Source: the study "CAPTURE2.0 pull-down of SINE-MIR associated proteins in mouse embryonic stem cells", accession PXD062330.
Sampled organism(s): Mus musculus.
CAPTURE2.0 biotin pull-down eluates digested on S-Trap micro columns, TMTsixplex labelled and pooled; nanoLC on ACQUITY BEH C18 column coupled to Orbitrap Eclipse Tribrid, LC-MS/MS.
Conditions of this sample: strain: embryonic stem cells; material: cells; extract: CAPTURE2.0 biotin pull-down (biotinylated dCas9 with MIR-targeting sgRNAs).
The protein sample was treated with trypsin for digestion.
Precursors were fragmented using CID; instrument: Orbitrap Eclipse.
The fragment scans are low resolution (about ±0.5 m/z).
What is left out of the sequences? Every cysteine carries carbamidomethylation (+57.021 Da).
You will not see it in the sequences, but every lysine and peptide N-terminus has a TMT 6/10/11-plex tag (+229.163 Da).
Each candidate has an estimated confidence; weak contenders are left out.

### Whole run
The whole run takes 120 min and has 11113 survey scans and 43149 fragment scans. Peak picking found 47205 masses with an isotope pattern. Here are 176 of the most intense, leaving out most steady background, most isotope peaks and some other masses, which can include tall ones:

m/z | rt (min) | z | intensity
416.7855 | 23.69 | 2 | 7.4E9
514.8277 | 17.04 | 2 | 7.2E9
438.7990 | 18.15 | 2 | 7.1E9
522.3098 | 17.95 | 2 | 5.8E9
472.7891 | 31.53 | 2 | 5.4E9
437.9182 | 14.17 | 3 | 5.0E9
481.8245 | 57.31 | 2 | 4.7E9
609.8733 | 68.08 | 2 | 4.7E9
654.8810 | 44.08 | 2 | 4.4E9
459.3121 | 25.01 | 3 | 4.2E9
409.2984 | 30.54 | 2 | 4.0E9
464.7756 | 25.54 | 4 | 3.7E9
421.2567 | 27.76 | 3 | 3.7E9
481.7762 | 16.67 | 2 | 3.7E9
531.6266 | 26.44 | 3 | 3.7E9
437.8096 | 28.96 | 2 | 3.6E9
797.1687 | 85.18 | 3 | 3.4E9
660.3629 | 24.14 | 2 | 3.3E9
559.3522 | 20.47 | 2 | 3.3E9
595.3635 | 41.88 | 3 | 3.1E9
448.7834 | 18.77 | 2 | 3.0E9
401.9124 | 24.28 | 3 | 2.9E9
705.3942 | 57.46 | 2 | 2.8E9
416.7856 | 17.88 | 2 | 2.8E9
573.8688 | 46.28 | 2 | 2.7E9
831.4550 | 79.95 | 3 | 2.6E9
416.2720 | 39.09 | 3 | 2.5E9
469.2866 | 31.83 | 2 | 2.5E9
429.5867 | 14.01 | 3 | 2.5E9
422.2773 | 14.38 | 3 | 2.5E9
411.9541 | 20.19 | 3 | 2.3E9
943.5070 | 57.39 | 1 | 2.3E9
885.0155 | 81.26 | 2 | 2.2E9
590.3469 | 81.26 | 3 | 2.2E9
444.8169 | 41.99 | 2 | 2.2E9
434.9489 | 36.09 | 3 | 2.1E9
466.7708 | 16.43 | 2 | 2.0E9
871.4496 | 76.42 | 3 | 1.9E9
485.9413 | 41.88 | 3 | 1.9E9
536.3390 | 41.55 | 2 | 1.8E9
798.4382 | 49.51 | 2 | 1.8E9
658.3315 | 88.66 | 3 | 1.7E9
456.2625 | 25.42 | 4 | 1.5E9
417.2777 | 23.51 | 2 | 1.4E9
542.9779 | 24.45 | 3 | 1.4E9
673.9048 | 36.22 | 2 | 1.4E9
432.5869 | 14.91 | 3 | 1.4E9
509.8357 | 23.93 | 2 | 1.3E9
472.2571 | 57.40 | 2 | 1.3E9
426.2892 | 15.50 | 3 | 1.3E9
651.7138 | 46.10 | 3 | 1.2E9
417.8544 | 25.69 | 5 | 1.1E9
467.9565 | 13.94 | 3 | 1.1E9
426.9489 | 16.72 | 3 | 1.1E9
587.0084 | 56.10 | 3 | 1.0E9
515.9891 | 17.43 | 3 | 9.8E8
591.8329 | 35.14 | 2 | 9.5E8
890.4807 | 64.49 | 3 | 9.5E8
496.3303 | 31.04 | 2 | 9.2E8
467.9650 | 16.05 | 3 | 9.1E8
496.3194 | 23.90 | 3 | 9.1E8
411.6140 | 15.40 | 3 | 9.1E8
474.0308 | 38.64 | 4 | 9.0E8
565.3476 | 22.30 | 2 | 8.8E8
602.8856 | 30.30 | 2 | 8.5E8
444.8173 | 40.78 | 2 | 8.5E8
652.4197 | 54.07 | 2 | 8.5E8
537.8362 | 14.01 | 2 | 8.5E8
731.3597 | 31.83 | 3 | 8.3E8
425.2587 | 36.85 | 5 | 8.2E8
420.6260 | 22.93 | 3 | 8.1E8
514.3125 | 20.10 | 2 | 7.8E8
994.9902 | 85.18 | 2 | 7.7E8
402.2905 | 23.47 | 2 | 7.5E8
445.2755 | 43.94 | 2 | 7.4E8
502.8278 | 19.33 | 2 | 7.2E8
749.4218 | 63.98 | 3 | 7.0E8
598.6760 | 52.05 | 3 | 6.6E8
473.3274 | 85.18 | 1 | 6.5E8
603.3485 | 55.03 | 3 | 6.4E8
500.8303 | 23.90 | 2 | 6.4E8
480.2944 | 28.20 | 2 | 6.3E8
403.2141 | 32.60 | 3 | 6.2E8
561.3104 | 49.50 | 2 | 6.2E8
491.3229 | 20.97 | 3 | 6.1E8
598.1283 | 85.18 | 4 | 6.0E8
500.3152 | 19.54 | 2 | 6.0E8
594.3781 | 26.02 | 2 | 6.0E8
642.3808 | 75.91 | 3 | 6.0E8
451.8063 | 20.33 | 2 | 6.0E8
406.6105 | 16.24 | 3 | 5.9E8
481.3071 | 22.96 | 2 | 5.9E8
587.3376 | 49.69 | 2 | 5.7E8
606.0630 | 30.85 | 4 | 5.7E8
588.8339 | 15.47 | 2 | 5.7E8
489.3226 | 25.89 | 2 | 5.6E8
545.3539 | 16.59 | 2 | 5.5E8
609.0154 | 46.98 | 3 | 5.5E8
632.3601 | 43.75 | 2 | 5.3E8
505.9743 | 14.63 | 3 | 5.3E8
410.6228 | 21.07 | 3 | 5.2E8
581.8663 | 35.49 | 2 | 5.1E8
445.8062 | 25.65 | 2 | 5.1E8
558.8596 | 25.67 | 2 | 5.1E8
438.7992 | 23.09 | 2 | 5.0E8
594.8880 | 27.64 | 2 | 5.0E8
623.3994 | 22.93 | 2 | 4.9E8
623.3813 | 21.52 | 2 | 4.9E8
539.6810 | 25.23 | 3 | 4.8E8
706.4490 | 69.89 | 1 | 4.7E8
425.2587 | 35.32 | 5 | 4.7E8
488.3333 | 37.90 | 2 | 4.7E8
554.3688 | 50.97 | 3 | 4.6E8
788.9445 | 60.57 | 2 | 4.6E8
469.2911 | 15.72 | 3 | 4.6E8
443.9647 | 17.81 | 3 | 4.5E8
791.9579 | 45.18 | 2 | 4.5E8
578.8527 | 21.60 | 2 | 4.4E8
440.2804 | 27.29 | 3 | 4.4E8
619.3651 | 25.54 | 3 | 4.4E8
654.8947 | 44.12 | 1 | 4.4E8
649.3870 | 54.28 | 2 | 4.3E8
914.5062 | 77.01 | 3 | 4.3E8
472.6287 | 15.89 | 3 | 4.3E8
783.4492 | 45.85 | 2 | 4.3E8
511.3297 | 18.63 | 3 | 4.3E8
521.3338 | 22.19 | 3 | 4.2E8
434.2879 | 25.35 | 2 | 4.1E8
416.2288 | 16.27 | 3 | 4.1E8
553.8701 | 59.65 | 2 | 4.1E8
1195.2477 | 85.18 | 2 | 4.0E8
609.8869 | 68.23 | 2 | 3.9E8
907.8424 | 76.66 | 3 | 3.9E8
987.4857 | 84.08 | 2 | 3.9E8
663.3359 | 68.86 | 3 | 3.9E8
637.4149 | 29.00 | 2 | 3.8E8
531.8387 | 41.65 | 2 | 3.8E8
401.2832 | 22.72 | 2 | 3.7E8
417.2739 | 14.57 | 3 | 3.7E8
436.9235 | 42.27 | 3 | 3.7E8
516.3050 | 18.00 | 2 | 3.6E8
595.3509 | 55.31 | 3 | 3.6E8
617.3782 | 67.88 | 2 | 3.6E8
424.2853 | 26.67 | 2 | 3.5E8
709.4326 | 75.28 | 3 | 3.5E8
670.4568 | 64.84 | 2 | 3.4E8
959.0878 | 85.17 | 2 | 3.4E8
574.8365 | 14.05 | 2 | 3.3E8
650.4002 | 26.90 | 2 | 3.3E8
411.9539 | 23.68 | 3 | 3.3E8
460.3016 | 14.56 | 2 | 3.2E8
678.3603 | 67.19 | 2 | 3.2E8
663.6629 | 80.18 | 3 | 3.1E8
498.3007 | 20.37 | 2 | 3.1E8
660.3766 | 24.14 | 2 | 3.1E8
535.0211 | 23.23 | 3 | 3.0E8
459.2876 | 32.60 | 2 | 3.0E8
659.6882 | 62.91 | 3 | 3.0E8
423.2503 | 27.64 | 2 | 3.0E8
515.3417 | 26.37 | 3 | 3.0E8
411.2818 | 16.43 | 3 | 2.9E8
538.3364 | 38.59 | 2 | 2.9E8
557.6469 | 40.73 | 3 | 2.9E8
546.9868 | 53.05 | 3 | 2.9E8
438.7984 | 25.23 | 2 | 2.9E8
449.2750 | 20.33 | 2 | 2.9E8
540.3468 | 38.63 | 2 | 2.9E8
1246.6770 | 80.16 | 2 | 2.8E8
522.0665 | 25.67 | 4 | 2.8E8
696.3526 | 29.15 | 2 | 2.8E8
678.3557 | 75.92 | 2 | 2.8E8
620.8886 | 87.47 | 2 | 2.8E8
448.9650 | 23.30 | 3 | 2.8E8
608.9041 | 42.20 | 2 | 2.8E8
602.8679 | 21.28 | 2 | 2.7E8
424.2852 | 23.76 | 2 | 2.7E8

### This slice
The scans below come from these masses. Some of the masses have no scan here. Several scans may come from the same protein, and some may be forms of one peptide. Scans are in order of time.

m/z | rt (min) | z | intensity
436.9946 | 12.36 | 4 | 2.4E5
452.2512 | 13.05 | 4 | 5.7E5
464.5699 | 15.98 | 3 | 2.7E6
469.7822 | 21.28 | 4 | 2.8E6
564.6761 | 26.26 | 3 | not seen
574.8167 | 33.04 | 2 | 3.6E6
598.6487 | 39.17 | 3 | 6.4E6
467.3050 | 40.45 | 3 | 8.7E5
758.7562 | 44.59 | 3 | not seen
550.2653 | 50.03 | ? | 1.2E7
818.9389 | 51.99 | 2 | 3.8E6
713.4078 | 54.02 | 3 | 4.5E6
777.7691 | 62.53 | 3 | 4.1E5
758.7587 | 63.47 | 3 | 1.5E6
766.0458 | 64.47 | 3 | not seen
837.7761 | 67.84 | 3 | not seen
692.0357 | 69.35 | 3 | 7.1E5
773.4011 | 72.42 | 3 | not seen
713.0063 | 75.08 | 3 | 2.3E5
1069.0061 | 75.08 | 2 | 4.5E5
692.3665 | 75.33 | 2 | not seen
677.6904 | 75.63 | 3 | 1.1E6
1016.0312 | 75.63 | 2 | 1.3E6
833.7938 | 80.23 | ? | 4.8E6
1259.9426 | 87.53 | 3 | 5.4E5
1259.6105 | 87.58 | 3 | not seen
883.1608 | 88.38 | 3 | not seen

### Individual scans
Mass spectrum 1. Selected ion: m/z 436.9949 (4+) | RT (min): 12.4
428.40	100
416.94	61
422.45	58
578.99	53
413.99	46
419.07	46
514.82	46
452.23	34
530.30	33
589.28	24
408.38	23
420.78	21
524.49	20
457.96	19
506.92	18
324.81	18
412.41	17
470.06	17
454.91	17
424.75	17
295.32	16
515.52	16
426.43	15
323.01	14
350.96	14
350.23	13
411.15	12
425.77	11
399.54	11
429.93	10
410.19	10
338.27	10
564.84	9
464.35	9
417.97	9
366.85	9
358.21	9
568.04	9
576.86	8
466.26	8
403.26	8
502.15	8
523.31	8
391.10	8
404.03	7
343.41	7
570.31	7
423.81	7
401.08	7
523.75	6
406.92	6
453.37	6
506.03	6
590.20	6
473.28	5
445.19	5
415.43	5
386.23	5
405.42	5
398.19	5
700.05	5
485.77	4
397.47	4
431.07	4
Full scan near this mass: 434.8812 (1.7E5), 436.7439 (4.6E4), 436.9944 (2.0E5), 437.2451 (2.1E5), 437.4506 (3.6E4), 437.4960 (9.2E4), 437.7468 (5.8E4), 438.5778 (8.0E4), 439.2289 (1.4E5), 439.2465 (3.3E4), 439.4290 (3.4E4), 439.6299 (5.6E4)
Matched peaks:
338.27,y2
452.23,y3
589.28,y4
358.21,b2²⁺
422.45,b3²⁺
457.96,b4²⁺
514.82,b5²⁺
578.99,b6²⁺
453.37,y3 13C
590.20,y4 13C
Best match: KQQANQHNYR
Conf.: 99%

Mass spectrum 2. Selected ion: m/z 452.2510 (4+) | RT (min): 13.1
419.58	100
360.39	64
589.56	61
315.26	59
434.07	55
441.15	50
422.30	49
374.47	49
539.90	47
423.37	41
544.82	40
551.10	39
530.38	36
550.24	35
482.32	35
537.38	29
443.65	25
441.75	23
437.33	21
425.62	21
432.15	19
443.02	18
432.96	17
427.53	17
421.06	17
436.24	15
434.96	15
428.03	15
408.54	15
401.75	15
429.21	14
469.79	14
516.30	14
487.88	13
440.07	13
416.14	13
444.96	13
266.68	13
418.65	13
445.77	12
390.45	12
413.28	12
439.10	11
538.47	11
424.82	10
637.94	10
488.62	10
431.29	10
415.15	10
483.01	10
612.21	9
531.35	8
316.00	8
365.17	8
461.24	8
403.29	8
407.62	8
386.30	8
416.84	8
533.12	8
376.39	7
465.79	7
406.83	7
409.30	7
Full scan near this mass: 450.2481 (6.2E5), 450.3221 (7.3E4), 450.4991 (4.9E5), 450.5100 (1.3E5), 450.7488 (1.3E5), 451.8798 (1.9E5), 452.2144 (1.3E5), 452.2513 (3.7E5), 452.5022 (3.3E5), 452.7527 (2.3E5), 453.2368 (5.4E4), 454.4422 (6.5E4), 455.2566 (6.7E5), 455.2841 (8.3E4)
Matched peaks:
482.32,y6²⁺
539.90,y7²⁺
360.39,y7³⁺
589.56,y8²⁺
386.30,b1
315.26,b3²⁺
422.30,b5²⁺
465.79,b6²⁺
530.38,b7²⁺
544.82,b10³⁺
637.94,b9²⁺ or y9-H2O²⁺
Best match: RQDVDSESQKR
Conf.: 99%

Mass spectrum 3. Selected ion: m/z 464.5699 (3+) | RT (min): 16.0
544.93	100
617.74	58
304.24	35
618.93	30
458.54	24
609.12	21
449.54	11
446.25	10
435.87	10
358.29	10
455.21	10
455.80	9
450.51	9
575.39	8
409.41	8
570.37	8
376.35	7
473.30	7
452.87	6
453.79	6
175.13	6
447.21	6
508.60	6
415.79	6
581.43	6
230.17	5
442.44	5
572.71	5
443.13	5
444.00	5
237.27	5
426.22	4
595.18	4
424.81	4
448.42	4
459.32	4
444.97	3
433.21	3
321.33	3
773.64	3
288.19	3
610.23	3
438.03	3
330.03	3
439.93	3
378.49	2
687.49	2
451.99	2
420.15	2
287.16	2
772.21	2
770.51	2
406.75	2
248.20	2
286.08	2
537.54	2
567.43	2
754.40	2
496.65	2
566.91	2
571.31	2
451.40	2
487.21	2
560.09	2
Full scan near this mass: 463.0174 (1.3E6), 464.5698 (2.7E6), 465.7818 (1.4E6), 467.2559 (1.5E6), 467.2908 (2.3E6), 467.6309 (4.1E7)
Matched peaks:
175.13,y1
304.24,y2
446.25,b2
544.93,b7²⁺
609.12,b8²⁺
287.16,y2-NH3
575.39,y4 or b3
458.54,precursor-H2O³⁺
Best match: SEELERDER
Conf.: 98%

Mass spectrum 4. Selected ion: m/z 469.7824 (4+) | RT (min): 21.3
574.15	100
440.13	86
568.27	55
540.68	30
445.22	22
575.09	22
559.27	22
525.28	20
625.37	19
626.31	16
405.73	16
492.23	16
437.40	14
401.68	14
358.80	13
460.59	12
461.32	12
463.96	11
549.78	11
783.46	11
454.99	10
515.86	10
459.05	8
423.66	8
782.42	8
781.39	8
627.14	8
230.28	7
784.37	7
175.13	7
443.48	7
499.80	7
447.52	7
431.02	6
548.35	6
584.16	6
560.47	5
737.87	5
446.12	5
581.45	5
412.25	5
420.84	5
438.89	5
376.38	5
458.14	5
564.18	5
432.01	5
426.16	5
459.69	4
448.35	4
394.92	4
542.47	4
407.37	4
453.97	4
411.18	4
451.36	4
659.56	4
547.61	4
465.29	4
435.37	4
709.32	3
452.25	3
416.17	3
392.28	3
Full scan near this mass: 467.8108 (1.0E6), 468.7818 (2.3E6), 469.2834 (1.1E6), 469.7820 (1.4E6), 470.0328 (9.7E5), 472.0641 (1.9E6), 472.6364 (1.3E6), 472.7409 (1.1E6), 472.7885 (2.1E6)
Matched peaks:
175.13,y1
559.27,y5
440.13,b5³⁺
492.23,b7³⁺
525.28,b8³⁺
568.27,b9³⁺
Best match: KKEEDVGVER
Conf.: 90%

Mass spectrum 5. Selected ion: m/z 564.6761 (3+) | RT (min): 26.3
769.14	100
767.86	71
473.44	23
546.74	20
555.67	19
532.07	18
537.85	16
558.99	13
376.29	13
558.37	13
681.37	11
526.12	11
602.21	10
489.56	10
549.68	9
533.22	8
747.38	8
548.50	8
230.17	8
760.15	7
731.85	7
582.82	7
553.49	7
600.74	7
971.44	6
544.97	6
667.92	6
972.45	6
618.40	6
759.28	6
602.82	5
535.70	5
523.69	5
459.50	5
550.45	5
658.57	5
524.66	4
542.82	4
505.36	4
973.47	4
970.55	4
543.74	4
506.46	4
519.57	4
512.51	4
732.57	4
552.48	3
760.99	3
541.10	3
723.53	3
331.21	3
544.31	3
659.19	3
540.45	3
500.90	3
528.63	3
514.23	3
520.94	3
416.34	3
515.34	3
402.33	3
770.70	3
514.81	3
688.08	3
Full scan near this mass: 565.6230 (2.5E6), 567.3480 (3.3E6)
Matched peaks:
376.29,y1
489.56,y2
618.40,y3
747.38,y4
681.37,y8²⁺
331.21,b1
402.33,b2
473.44,b5²⁺
537.85,b6²⁺
602.21,b7²⁺
558.99,precursor-H2O³⁺
Best match: TAKGEEEIK
Conf.: 99%

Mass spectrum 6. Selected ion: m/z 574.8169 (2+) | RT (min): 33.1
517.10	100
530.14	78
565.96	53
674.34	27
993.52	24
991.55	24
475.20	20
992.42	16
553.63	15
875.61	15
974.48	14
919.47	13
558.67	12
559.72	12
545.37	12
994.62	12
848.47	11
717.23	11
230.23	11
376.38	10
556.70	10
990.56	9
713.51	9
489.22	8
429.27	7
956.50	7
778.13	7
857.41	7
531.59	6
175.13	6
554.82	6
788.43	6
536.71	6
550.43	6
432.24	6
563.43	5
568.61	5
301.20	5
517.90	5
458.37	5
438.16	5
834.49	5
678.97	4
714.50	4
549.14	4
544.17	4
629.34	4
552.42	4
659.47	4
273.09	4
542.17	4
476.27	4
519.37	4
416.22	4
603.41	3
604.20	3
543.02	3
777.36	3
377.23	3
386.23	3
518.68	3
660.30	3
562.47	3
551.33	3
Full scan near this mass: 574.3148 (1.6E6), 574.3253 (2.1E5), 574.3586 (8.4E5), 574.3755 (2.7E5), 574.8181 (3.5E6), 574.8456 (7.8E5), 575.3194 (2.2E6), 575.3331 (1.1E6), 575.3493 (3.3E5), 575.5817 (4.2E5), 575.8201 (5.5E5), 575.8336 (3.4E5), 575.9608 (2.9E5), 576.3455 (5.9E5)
Matched peaks:
175.13,y1
475.20,y4
717.23,y6
848.47,y7
301.20,b1
432.24,b2
545.37,b3
674.34,b4
788.43,b5
875.61,b6
974.48,b7
857.41,b6-H2O
956.50,b7-H2O
273.09,a1
517.10,a3
565.96,precursor-H2O²⁺
476.27,y4 13C
Best match: AMLENSVR
Conf.: 99%

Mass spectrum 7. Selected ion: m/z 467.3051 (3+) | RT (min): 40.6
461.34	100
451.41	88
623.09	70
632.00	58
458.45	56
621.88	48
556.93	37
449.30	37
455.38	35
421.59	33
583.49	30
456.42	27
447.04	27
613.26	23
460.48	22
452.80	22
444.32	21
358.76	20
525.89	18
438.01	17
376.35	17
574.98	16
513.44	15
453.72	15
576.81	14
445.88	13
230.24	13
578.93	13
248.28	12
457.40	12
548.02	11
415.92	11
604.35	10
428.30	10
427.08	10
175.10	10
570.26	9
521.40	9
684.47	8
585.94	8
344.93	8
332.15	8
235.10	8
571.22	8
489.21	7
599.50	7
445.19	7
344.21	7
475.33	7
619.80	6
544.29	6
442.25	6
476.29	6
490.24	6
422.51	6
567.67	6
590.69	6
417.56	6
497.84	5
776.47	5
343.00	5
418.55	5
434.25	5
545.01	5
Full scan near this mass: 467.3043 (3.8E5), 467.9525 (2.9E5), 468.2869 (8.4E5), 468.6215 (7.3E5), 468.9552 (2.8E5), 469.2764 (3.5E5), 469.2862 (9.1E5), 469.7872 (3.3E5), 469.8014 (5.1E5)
Matched peaks:
175.10,y1
684.47,y6
343.00,y6²⁺
521.40,y7²⁺
358.76,b2²⁺
513.44,b5²⁺
556.93,b6²⁺
613.26,b7²⁺
548.02,b6-H2O²⁺
461.34,precursor-H2O³⁺
Best match: EKPVLSIR
Conf.: 95%

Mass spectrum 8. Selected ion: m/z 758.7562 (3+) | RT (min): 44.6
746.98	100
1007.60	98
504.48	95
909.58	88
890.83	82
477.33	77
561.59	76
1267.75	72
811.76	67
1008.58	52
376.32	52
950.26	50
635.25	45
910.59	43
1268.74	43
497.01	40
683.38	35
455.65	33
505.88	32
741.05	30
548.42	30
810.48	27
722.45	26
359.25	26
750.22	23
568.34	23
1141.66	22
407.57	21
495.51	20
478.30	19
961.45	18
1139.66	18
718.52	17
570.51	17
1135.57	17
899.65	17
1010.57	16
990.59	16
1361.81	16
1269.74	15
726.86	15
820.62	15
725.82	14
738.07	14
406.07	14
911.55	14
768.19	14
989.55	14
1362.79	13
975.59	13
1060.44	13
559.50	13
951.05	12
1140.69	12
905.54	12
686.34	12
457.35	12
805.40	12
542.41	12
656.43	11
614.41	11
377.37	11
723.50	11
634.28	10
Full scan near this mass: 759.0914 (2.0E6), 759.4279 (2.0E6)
Matched peaks:
376.32,y1
477.33,y2
548.42,y3
635.25,y4
722.45,y5
1007.60,y8
504.48,y8²⁺
1135.57,y9
568.34,y9²⁺
614.41,b4
810.48,b6
909.58,b7
1010.57,b8
1139.66,b9
570.51,b9²⁺
1267.75,b10
634.28,b10²⁺
820.62,b14²⁺
899.65,b16²⁺
950.26,b17²⁺
359.25,y1-NH3
989.55,y8-H2O
990.59,y8-NH3
559.50,y9-H2O²⁺
561.59,b9-H2O²⁺
768.19,b13-H2O²⁺
811.76,b14-H2O²⁺
683.38,y11²⁺ or b11²⁺
377.37,y1 13C
478.30,y2 13C
723.50,y5 13C
1008.58,y8 13C
1140.69,b9 13C
1268.74,b10 13C
Best match: VAVDPVVTEQPSTSSATK
Conf.: 99%

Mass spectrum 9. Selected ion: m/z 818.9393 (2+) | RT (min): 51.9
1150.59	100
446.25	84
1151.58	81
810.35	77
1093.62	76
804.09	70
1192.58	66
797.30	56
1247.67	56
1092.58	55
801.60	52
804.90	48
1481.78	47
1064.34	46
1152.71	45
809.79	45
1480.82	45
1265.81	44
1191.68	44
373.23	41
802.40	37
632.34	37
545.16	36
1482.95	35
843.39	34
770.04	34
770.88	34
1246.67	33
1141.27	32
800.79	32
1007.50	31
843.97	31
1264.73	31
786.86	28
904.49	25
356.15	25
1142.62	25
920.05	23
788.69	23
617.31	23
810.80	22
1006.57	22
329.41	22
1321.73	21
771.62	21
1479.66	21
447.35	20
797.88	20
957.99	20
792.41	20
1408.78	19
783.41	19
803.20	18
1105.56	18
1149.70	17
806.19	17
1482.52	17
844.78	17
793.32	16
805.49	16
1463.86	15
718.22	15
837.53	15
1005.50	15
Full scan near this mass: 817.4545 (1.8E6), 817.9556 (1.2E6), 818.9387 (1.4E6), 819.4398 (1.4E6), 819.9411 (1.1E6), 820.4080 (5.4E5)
Matched peaks:
373.23,y3
904.49,y8
1005.50,y9
1092.58,y10
1191.68,y11
446.25,b2
632.34,b4
1264.73,b10
356.15,y3-NH3
1246.67,b10-H2O
792.41,a6
809.79,precursor-H2O²⁺
447.35,b2 13C
Best match: SEVSTSPFSIPTR
Conf.: 99%

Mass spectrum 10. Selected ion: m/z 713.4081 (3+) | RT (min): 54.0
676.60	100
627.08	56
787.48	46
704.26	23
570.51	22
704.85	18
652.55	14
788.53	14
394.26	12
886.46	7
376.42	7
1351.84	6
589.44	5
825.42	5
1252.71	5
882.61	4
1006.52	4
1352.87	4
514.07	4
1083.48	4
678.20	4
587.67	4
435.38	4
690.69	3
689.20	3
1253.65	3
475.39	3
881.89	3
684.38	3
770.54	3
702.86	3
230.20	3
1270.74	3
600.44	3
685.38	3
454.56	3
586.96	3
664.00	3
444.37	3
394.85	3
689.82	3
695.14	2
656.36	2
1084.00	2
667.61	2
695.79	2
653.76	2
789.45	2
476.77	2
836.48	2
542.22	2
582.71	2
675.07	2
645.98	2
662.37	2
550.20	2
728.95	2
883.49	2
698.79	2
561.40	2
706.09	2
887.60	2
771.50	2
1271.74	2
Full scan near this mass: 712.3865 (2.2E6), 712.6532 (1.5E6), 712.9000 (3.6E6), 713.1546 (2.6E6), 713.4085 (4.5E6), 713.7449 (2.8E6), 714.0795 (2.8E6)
Matched peaks:
376.42,y1
475.39,y2
589.44,y3
787.48,y5
394.26,y5²⁺
886.46,y6
570.51,b8²⁺
1252.71,b9
627.08,b9²⁺
1351.84,b10
676.60,b10²⁺
788.53,y5 13C
887.60,y6 13C
1253.65,b9 13C
1352.87,b10 13C
Best match: THNLDSELIVPTNVK
Conf.: 99%

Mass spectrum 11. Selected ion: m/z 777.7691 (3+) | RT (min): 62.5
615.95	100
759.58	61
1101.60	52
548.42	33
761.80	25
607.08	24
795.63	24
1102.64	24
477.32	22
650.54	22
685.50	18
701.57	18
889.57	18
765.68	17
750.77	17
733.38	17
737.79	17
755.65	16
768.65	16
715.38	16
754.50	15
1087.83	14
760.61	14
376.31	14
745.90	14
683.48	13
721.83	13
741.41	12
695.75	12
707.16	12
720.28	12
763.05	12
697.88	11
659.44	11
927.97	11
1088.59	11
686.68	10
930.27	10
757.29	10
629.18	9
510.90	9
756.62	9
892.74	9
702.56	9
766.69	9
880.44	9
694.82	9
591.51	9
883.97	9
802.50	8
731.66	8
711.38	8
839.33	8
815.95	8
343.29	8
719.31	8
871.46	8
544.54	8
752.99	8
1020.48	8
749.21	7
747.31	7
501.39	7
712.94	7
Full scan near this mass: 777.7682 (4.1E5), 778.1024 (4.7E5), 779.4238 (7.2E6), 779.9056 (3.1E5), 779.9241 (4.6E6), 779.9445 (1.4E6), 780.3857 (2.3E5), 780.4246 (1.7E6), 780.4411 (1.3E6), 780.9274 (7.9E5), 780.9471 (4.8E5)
Matched peaks:
376.31,y1
477.32,y2
548.42,y3
685.50,y4
343.29,y4²⁺
1020.48,y7
615.95,y9²⁺
721.83,y11²⁺
765.68,y12²⁺
501.39,b3
802.50,b6
889.57,b7
1101.60,b9
707.16,b12²⁺
892.74,b15²⁺
927.97,b16²⁺
754.50,y5-H2O
712.94,y11-H2O²⁺
871.46,b7-H2O
510.90,y7²⁺ or y12³⁺
686.68,y4 13C
1102.64,b9 13C
Best match: ALSTLSSPDPLTFSHATK
Conf.: 99%

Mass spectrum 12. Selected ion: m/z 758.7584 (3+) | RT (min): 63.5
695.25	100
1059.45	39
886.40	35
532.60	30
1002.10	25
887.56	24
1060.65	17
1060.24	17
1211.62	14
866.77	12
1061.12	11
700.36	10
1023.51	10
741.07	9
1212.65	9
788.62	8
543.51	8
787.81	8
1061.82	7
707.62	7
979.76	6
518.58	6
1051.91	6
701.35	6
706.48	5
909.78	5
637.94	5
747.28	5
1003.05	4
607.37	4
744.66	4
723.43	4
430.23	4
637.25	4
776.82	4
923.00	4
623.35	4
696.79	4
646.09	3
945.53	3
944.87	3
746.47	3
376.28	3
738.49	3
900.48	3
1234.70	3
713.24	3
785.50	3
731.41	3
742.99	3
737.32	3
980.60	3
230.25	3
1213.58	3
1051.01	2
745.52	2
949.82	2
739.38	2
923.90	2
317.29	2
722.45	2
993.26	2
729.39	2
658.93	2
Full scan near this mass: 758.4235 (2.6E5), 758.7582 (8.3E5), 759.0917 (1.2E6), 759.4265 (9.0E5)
Matched peaks:
700.36,y6
886.40,y8
1211.62,y11
866.77,y13²⁺
923.00,y14²⁺
979.76,y15²⁺
317.29,b1
430.23,b2
543.51,b3
706.48,b4
532.60,b5²⁺
695.25,b8²⁺
723.43,b9²⁺
909.78,b12²⁺
1002.10,b14²⁺
701.35,y6 13C
887.56,y8 13C
1212.65,y11 13C
Best match: SLIYKPLDGEWGANPR
Conf.: 99%

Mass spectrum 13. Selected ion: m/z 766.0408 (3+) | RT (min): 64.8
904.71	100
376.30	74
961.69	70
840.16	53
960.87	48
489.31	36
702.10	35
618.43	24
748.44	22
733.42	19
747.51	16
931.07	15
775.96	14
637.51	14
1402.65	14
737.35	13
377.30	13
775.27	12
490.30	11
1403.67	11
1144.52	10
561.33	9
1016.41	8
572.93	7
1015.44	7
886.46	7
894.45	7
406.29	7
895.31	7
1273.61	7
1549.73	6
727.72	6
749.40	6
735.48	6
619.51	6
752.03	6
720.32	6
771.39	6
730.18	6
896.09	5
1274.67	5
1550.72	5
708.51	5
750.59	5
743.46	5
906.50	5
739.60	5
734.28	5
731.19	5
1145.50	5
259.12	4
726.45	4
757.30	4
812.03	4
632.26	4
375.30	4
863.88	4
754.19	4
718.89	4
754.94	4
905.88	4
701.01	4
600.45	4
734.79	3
Matched peaks:
376.30,y1
489.31,y2
618.43,y3
747.51,y4
894.45,y5
561.33,b3
771.39,b5
886.46,b6
1015.44,b7
1144.52,b8
572.93,b8²⁺
1273.61,b9
637.51,b9²⁺
1402.65,b10
702.10,b10²⁺
1549.73,b11
775.27,b11²⁺
840.16,b12²⁺
904.71,b13²⁺
960.87,b14²⁺
600.45,y3-H2O
743.46,a5
377.30,y1 13C
490.30,y2 13C
619.51,y3 13C
1145.50,b8 13C
1274.67,b9 13C
1403.67,b10 13C
1550.72,b11 13C
Best match: TDDPIDEEEEFEELK
Conf.: 99%

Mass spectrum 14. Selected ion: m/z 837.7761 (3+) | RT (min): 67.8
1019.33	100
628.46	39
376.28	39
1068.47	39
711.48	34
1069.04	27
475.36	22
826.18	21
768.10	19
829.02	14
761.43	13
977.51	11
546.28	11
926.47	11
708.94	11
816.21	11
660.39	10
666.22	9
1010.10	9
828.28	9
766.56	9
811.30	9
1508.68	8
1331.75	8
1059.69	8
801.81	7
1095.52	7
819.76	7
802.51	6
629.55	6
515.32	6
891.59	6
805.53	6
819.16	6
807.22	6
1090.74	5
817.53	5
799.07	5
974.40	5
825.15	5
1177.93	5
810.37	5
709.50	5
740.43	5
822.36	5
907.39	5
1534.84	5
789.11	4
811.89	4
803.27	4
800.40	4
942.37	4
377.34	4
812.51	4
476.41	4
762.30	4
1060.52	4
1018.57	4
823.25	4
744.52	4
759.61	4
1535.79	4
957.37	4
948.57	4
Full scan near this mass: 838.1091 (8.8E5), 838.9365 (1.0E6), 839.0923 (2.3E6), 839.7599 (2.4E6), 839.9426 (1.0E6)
Matched peaks:
376.28,y1
475.36,y2
546.28,y3
660.39,y4
761.43,y5
977.51,y7
1090.74,y8
942.37,y15²⁺
515.32,b3
628.46,b4
711.48,b11²⁺
1534.84,b12
768.10,b12²⁺
811.30,b13²⁺
926.47,b15²⁺
1019.33,b17²⁺
1068.47,b18²⁺
802.51,b13-H2O²⁺
974.40,b16-H2O²⁺
1010.10,b17-H2O²⁺
1059.69,b18-H2O²⁺
377.34,y1 13C
476.41,y2 13C
629.55,b4 13C
762.30,y5 13C
1535.79,b12 13C
Best match: ADVLPSSTCNFLSETNAVK
Conf.: 99%

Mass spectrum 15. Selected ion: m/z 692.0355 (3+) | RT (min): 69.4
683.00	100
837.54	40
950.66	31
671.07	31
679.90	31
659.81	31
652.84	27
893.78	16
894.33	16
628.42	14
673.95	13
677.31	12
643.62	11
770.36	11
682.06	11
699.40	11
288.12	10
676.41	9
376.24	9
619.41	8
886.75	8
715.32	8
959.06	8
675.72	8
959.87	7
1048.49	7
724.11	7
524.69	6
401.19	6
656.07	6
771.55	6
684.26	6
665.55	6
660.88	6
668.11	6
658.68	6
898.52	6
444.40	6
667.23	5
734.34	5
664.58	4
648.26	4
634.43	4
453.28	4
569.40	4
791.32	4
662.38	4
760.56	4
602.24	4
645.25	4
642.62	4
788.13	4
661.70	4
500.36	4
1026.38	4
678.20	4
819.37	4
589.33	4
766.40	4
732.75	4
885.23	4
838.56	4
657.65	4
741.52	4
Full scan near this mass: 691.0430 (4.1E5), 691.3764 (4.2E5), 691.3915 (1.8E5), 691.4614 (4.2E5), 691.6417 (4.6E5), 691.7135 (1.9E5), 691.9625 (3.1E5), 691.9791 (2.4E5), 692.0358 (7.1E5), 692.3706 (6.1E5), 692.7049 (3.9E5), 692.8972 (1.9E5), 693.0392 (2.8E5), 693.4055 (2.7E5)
Matched peaks:
288.12,y2
401.19,y3
500.36,y4
628.42,y5
699.40,y6
770.36,y7
898.52,y8
671.07,y12²⁺
619.41,b3
734.34,b4
791.32,b5
1048.49,b7
652.84,b9²⁺
837.54,b13²⁺
893.78,b14²⁺
950.66,b15²⁺
715.32,b11-H2O²⁺ or b11-NH3²⁺
771.55,y7 13C
Best match: FLEDGPCQQAAQVLIR
Conf.: 99%

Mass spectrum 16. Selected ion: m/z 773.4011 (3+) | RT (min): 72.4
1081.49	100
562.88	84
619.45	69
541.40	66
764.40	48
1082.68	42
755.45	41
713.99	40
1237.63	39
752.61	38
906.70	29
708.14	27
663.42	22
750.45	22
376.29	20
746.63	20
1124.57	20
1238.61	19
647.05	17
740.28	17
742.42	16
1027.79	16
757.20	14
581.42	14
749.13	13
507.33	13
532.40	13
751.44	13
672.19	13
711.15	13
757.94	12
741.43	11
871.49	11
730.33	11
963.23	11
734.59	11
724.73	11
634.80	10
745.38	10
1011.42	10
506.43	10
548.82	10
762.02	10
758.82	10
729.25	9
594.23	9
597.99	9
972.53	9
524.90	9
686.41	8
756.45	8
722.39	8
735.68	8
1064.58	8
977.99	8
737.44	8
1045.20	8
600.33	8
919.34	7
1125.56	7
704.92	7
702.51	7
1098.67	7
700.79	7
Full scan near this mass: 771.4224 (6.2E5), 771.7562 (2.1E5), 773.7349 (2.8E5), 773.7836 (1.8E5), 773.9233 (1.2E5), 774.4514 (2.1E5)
Matched peaks:
376.29,y1
507.33,y2
594.23,y3
871.49,y5
1081.49,y7
541.40,y7²⁺
597.99,y8²⁺
1011.42,b6
1124.57,b7
562.88,b7²⁺
1237.63,b8
619.45,b8²⁺
724.73,b10²⁺
906.70,b13²⁺
1064.58,y7-NH3
702.51,y10-H2O²⁺
1082.68,y7 13C
1125.56,b7 13C
1238.61,b8 13C
Best match: DQTCYNIIPLYNSMK
Conf.: 99%

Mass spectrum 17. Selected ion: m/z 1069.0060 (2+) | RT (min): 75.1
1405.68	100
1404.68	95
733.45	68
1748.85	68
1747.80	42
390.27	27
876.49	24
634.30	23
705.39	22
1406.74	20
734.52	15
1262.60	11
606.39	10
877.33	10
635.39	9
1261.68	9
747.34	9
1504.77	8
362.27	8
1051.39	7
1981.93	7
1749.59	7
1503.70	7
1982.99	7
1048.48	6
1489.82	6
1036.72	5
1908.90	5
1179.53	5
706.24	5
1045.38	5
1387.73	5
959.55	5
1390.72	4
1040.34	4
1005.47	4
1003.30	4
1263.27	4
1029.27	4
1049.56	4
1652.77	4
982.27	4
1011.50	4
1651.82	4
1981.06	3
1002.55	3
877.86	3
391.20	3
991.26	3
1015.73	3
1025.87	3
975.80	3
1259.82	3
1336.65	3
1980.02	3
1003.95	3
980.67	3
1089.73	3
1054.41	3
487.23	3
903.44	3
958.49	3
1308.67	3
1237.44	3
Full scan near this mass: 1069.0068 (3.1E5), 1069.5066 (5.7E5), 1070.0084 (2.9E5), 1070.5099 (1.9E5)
Matched peaks:
747.34,y5
876.49,y6
1048.48,y8
1179.53,y9
1404.68,y11
1503.70,y12
1747.80,y14
390.27,b1
634.30,b3
733.45,b4
958.49,b6
1261.68,b9
1390.72,b10
1489.82,b11
1652.77,b12
362.27,a1
606.39,a3
705.39,a4
391.20,b1 13C
635.39,b3 13C
734.52,b4 13C
877.33,y6 13C
1049.56,y8 13C
1405.68,y11 13C
Best match: CPFVPQMGDEVYYFR
Conf.: 99%

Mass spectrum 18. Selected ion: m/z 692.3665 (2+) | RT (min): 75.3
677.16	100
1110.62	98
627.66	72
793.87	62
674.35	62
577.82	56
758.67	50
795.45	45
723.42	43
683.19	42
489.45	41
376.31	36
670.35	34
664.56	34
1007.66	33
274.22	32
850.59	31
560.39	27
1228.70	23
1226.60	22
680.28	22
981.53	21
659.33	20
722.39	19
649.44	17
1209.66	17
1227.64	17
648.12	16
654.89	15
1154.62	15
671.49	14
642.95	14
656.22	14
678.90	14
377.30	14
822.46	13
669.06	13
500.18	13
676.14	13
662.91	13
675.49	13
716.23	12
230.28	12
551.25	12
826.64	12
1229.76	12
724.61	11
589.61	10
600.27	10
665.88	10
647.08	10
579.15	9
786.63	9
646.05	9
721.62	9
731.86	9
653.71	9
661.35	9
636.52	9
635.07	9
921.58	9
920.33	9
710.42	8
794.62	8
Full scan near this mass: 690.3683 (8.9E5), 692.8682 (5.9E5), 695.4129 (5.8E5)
Matched peaks:
274.22,y2
1007.66,y8
377.30,b1
551.25,b3
664.56,b4
795.45,b5
981.53,b6
1110.62,b7
1209.66,b8
683.19,precursor-H2O²⁺
Best match: FSSLMWEVR
Conf.: 99%

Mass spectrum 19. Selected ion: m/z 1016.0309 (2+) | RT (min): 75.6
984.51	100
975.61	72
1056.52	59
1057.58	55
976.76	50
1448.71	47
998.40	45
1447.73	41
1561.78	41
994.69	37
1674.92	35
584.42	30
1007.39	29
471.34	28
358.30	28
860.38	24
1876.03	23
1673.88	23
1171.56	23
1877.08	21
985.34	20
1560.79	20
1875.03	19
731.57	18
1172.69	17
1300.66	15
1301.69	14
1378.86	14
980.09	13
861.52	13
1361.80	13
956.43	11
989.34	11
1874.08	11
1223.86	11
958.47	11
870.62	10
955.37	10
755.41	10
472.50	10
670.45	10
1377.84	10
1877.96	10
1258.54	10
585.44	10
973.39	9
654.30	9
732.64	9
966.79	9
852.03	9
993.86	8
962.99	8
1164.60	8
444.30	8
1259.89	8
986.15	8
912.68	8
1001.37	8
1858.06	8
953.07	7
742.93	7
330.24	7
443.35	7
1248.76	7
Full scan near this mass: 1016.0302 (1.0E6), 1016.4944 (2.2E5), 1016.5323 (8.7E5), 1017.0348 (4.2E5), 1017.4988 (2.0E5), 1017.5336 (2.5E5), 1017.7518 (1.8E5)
Matched peaks:
654.30,y6
755.41,y7
955.37,y9
1056.52,y10
1171.56,y11
1300.66,y12
1447.73,y13
1560.79,y14
1673.88,y15
358.30,b1
471.34,b2
584.42,b3
731.57,b4
975.61,b6
1377.84,b10
958.47,b6-NH3
330.24,a1
443.35,a2
1248.76,a9
1007.39,precursor-H2O²⁺
472.50,b2 13C
585.44,b3 13C
732.64,b4 13C
976.76,b6 13C
1172.69,y11 13C
1301.69,y12 13C
Best match: QLLFEDTSLTFGTSSR
Conf.: 99%

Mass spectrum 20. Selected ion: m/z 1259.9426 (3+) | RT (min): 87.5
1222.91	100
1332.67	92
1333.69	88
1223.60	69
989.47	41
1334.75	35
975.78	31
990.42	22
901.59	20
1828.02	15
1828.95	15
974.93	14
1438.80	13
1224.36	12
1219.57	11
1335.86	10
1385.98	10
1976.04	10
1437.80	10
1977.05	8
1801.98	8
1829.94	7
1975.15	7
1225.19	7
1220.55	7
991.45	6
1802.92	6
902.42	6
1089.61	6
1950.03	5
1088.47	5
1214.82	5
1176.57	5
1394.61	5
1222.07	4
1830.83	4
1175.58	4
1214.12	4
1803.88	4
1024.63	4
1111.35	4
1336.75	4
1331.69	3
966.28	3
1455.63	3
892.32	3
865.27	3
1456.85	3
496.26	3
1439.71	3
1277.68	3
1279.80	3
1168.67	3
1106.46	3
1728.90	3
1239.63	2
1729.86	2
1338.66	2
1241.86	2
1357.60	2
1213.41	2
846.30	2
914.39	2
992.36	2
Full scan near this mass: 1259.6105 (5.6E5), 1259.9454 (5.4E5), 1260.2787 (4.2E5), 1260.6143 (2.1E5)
Matched peaks:
989.47,y8
1175.58,y10
1333.69,y12
1801.98,y16
901.59,y16²⁺
974.93,y17²⁺
1024.63,y18²⁺
1222.91,y22²⁺
846.30,b5
1106.46,b7
1219.57,b8
1332.67,b9
1728.90,b13
1828.02,b14
1975.15,b15
990.42,y8 13C
1220.55,b8 13C
1334.75,y12 13C
1729.86,b13 13C
1802.92,y16 13C
1828.95,b14 13C
1976.04,b15 13C
Best match: MSPWDMELIPNNAVFPEELGTSVPLTDVECR isolated at M+2
Conf.: 70%
Next best: MSPWDMELIPNN(deam)AVFPEELGTSVPLTDVECR isolated at M+1 (10%); MSPWDMELIPN(deam)NAVFPEELGTSVPLTDVECR isolated at M+1 (10%)

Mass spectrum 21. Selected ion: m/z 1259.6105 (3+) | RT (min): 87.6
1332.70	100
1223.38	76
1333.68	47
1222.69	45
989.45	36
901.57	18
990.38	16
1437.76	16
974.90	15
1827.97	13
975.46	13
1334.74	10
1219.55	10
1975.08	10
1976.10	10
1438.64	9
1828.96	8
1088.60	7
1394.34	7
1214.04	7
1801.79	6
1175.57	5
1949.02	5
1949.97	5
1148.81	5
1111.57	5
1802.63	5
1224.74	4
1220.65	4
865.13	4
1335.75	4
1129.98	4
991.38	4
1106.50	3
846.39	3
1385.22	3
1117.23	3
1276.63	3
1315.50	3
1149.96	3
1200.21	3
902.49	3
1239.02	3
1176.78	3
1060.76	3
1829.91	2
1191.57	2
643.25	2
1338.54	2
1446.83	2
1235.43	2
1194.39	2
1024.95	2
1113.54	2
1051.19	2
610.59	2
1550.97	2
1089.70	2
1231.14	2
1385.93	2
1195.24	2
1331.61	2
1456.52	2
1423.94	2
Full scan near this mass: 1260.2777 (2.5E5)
Matched peaks:
989.45,y8
1088.60,y9
1175.57,y10
1276.63,y11
1333.68,y12
1446.83,y13
901.57,y16²⁺
1949.02,y17
974.90,y17²⁺
1117.23,y20²⁺
1222.69,y22²⁺
846.39,b5
1106.50,b7
1219.55,b8
1332.70,b9
1827.97,b14
1975.08,b15
1394.34,b23²⁺
1051.19,y19-H2O²⁺
1385.22,b23-H2O²⁺
1191.57,a8
990.38,y8 13C
1089.70,y9 13C
1220.65,b8 13C
1334.74,y12 13C
1828.96,b14 13C
1949.97,y17 13C
1976.10,b15 13C
Best match: MSPWDMELIPNNAVFPEELGTSVPLTDVECR isolated at M+1
Conf.: 90%

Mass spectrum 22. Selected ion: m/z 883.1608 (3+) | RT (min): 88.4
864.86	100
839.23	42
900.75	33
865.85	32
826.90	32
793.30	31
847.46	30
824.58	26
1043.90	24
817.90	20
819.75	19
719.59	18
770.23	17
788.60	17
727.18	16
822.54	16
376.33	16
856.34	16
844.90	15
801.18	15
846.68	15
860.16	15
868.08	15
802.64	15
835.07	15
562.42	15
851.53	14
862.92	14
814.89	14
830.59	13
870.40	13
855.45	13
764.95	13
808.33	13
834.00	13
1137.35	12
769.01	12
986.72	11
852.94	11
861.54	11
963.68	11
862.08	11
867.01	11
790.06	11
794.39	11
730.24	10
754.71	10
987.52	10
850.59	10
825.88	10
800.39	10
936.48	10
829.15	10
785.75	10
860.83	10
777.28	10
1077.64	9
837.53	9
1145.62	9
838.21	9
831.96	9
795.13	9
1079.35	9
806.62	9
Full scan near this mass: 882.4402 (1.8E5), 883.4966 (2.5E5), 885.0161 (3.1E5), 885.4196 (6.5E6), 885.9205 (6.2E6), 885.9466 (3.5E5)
Matched peaks:
376.33,y1
562.42,y2
788.60,y4
900.75,y15²⁺
719.59,b5
1145.62,b9
824.58,b15²⁺
864.86,b16-H2O²⁺
1043.90,b19²⁺ or y18²⁺
Best match: FSPTGEILASGGDDAVILLWK
Conf.: 90%

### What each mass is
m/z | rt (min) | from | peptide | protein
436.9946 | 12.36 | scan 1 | KQQANQHNYR | Phip
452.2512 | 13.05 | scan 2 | RQDVDSESQKR | Zc3h13
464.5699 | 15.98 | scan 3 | SEELERDER | Zc3h13
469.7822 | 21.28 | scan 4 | KKEEDVGVER | Zc3h13
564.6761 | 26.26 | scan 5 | TAKGEEEIK | Phip
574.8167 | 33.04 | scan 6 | AMLENSVR | Phip
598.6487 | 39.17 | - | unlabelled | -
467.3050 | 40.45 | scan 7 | EKPVLSIR | Chaf1b
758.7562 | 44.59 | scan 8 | VAVDPVVTEQPSTSSATK | Phip
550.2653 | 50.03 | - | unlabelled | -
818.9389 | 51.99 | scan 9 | SEVSTSPFSIPTR | Phip
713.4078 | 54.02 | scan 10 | THNLDSELIVPTNVK | Phip
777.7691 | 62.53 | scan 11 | ALSTLSSPDPLTFSHATK | Phip
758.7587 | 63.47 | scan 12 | SLIYKPLDGEWGANPR | Phip
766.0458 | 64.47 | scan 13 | TDDPIDEEEEFEELK | Phip
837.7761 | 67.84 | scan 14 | ADVLPSSTCNFLSETNAVK | Phip
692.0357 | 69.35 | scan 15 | FLEDGPCQQAAQVLIR | Phip
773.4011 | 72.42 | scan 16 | DQTCYNIIPLYNSMK | Phip
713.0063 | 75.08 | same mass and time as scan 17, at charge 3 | CPFVPQMGDEVYYFR | Phip
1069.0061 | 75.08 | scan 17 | CPFVPQMGDEVYYFR | Phip
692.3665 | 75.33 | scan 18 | FSSLMWEVR | Phip
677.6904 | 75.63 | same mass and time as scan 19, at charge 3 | QLLFEDTSLTFGTSSR | Phip
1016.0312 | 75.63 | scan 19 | QLLFEDTSLTFGTSSR | Phip
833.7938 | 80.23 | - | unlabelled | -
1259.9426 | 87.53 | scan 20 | MSPWDMELIPNNAVFPEELGTSVPLTDVECR isolated at M+2 (uncertain) | Phip
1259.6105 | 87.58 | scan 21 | MSPWDMELIPNNAVFPEELGTSVPLTDVECR isolated at M+1 | Phip
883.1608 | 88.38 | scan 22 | FSPTGEILASGGDDAVILLWK | Chaf1b

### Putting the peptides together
- Scans 1, 5, 6, 8, 9, 10, 11, 12, 13, 14, 15, 16, 17, 18, 19, 20 and 21: 16 peptides of PH-interacting protein (Phip, Q8VDD9). These scans cover residues 22-37, 741-749, 788-797, 954-968, 1115-1161, 1221-1229, 1262-1276, 1471-1483, 1511-1528, 1543-1550, 1554-1571, 1684-1702, 1722-1736, 1746-1760 and 1789-1804 of its 1821 residues.
- Scans 2, 3 and 4: 3 peptides of Zinc finger CCCH domain-containing protein 13 (Zc3h13, E9Q784). These scans cover residues 93-103, 712-720 and 1047-1056 of its 1729 residues.
- Scans 7 and 22: 2 peptides of Chromatin assembly factor 1 subunit B (Chaf1b, Q9D0N7). These scans cover residues 74-94 and 393-400 of its 572 residues.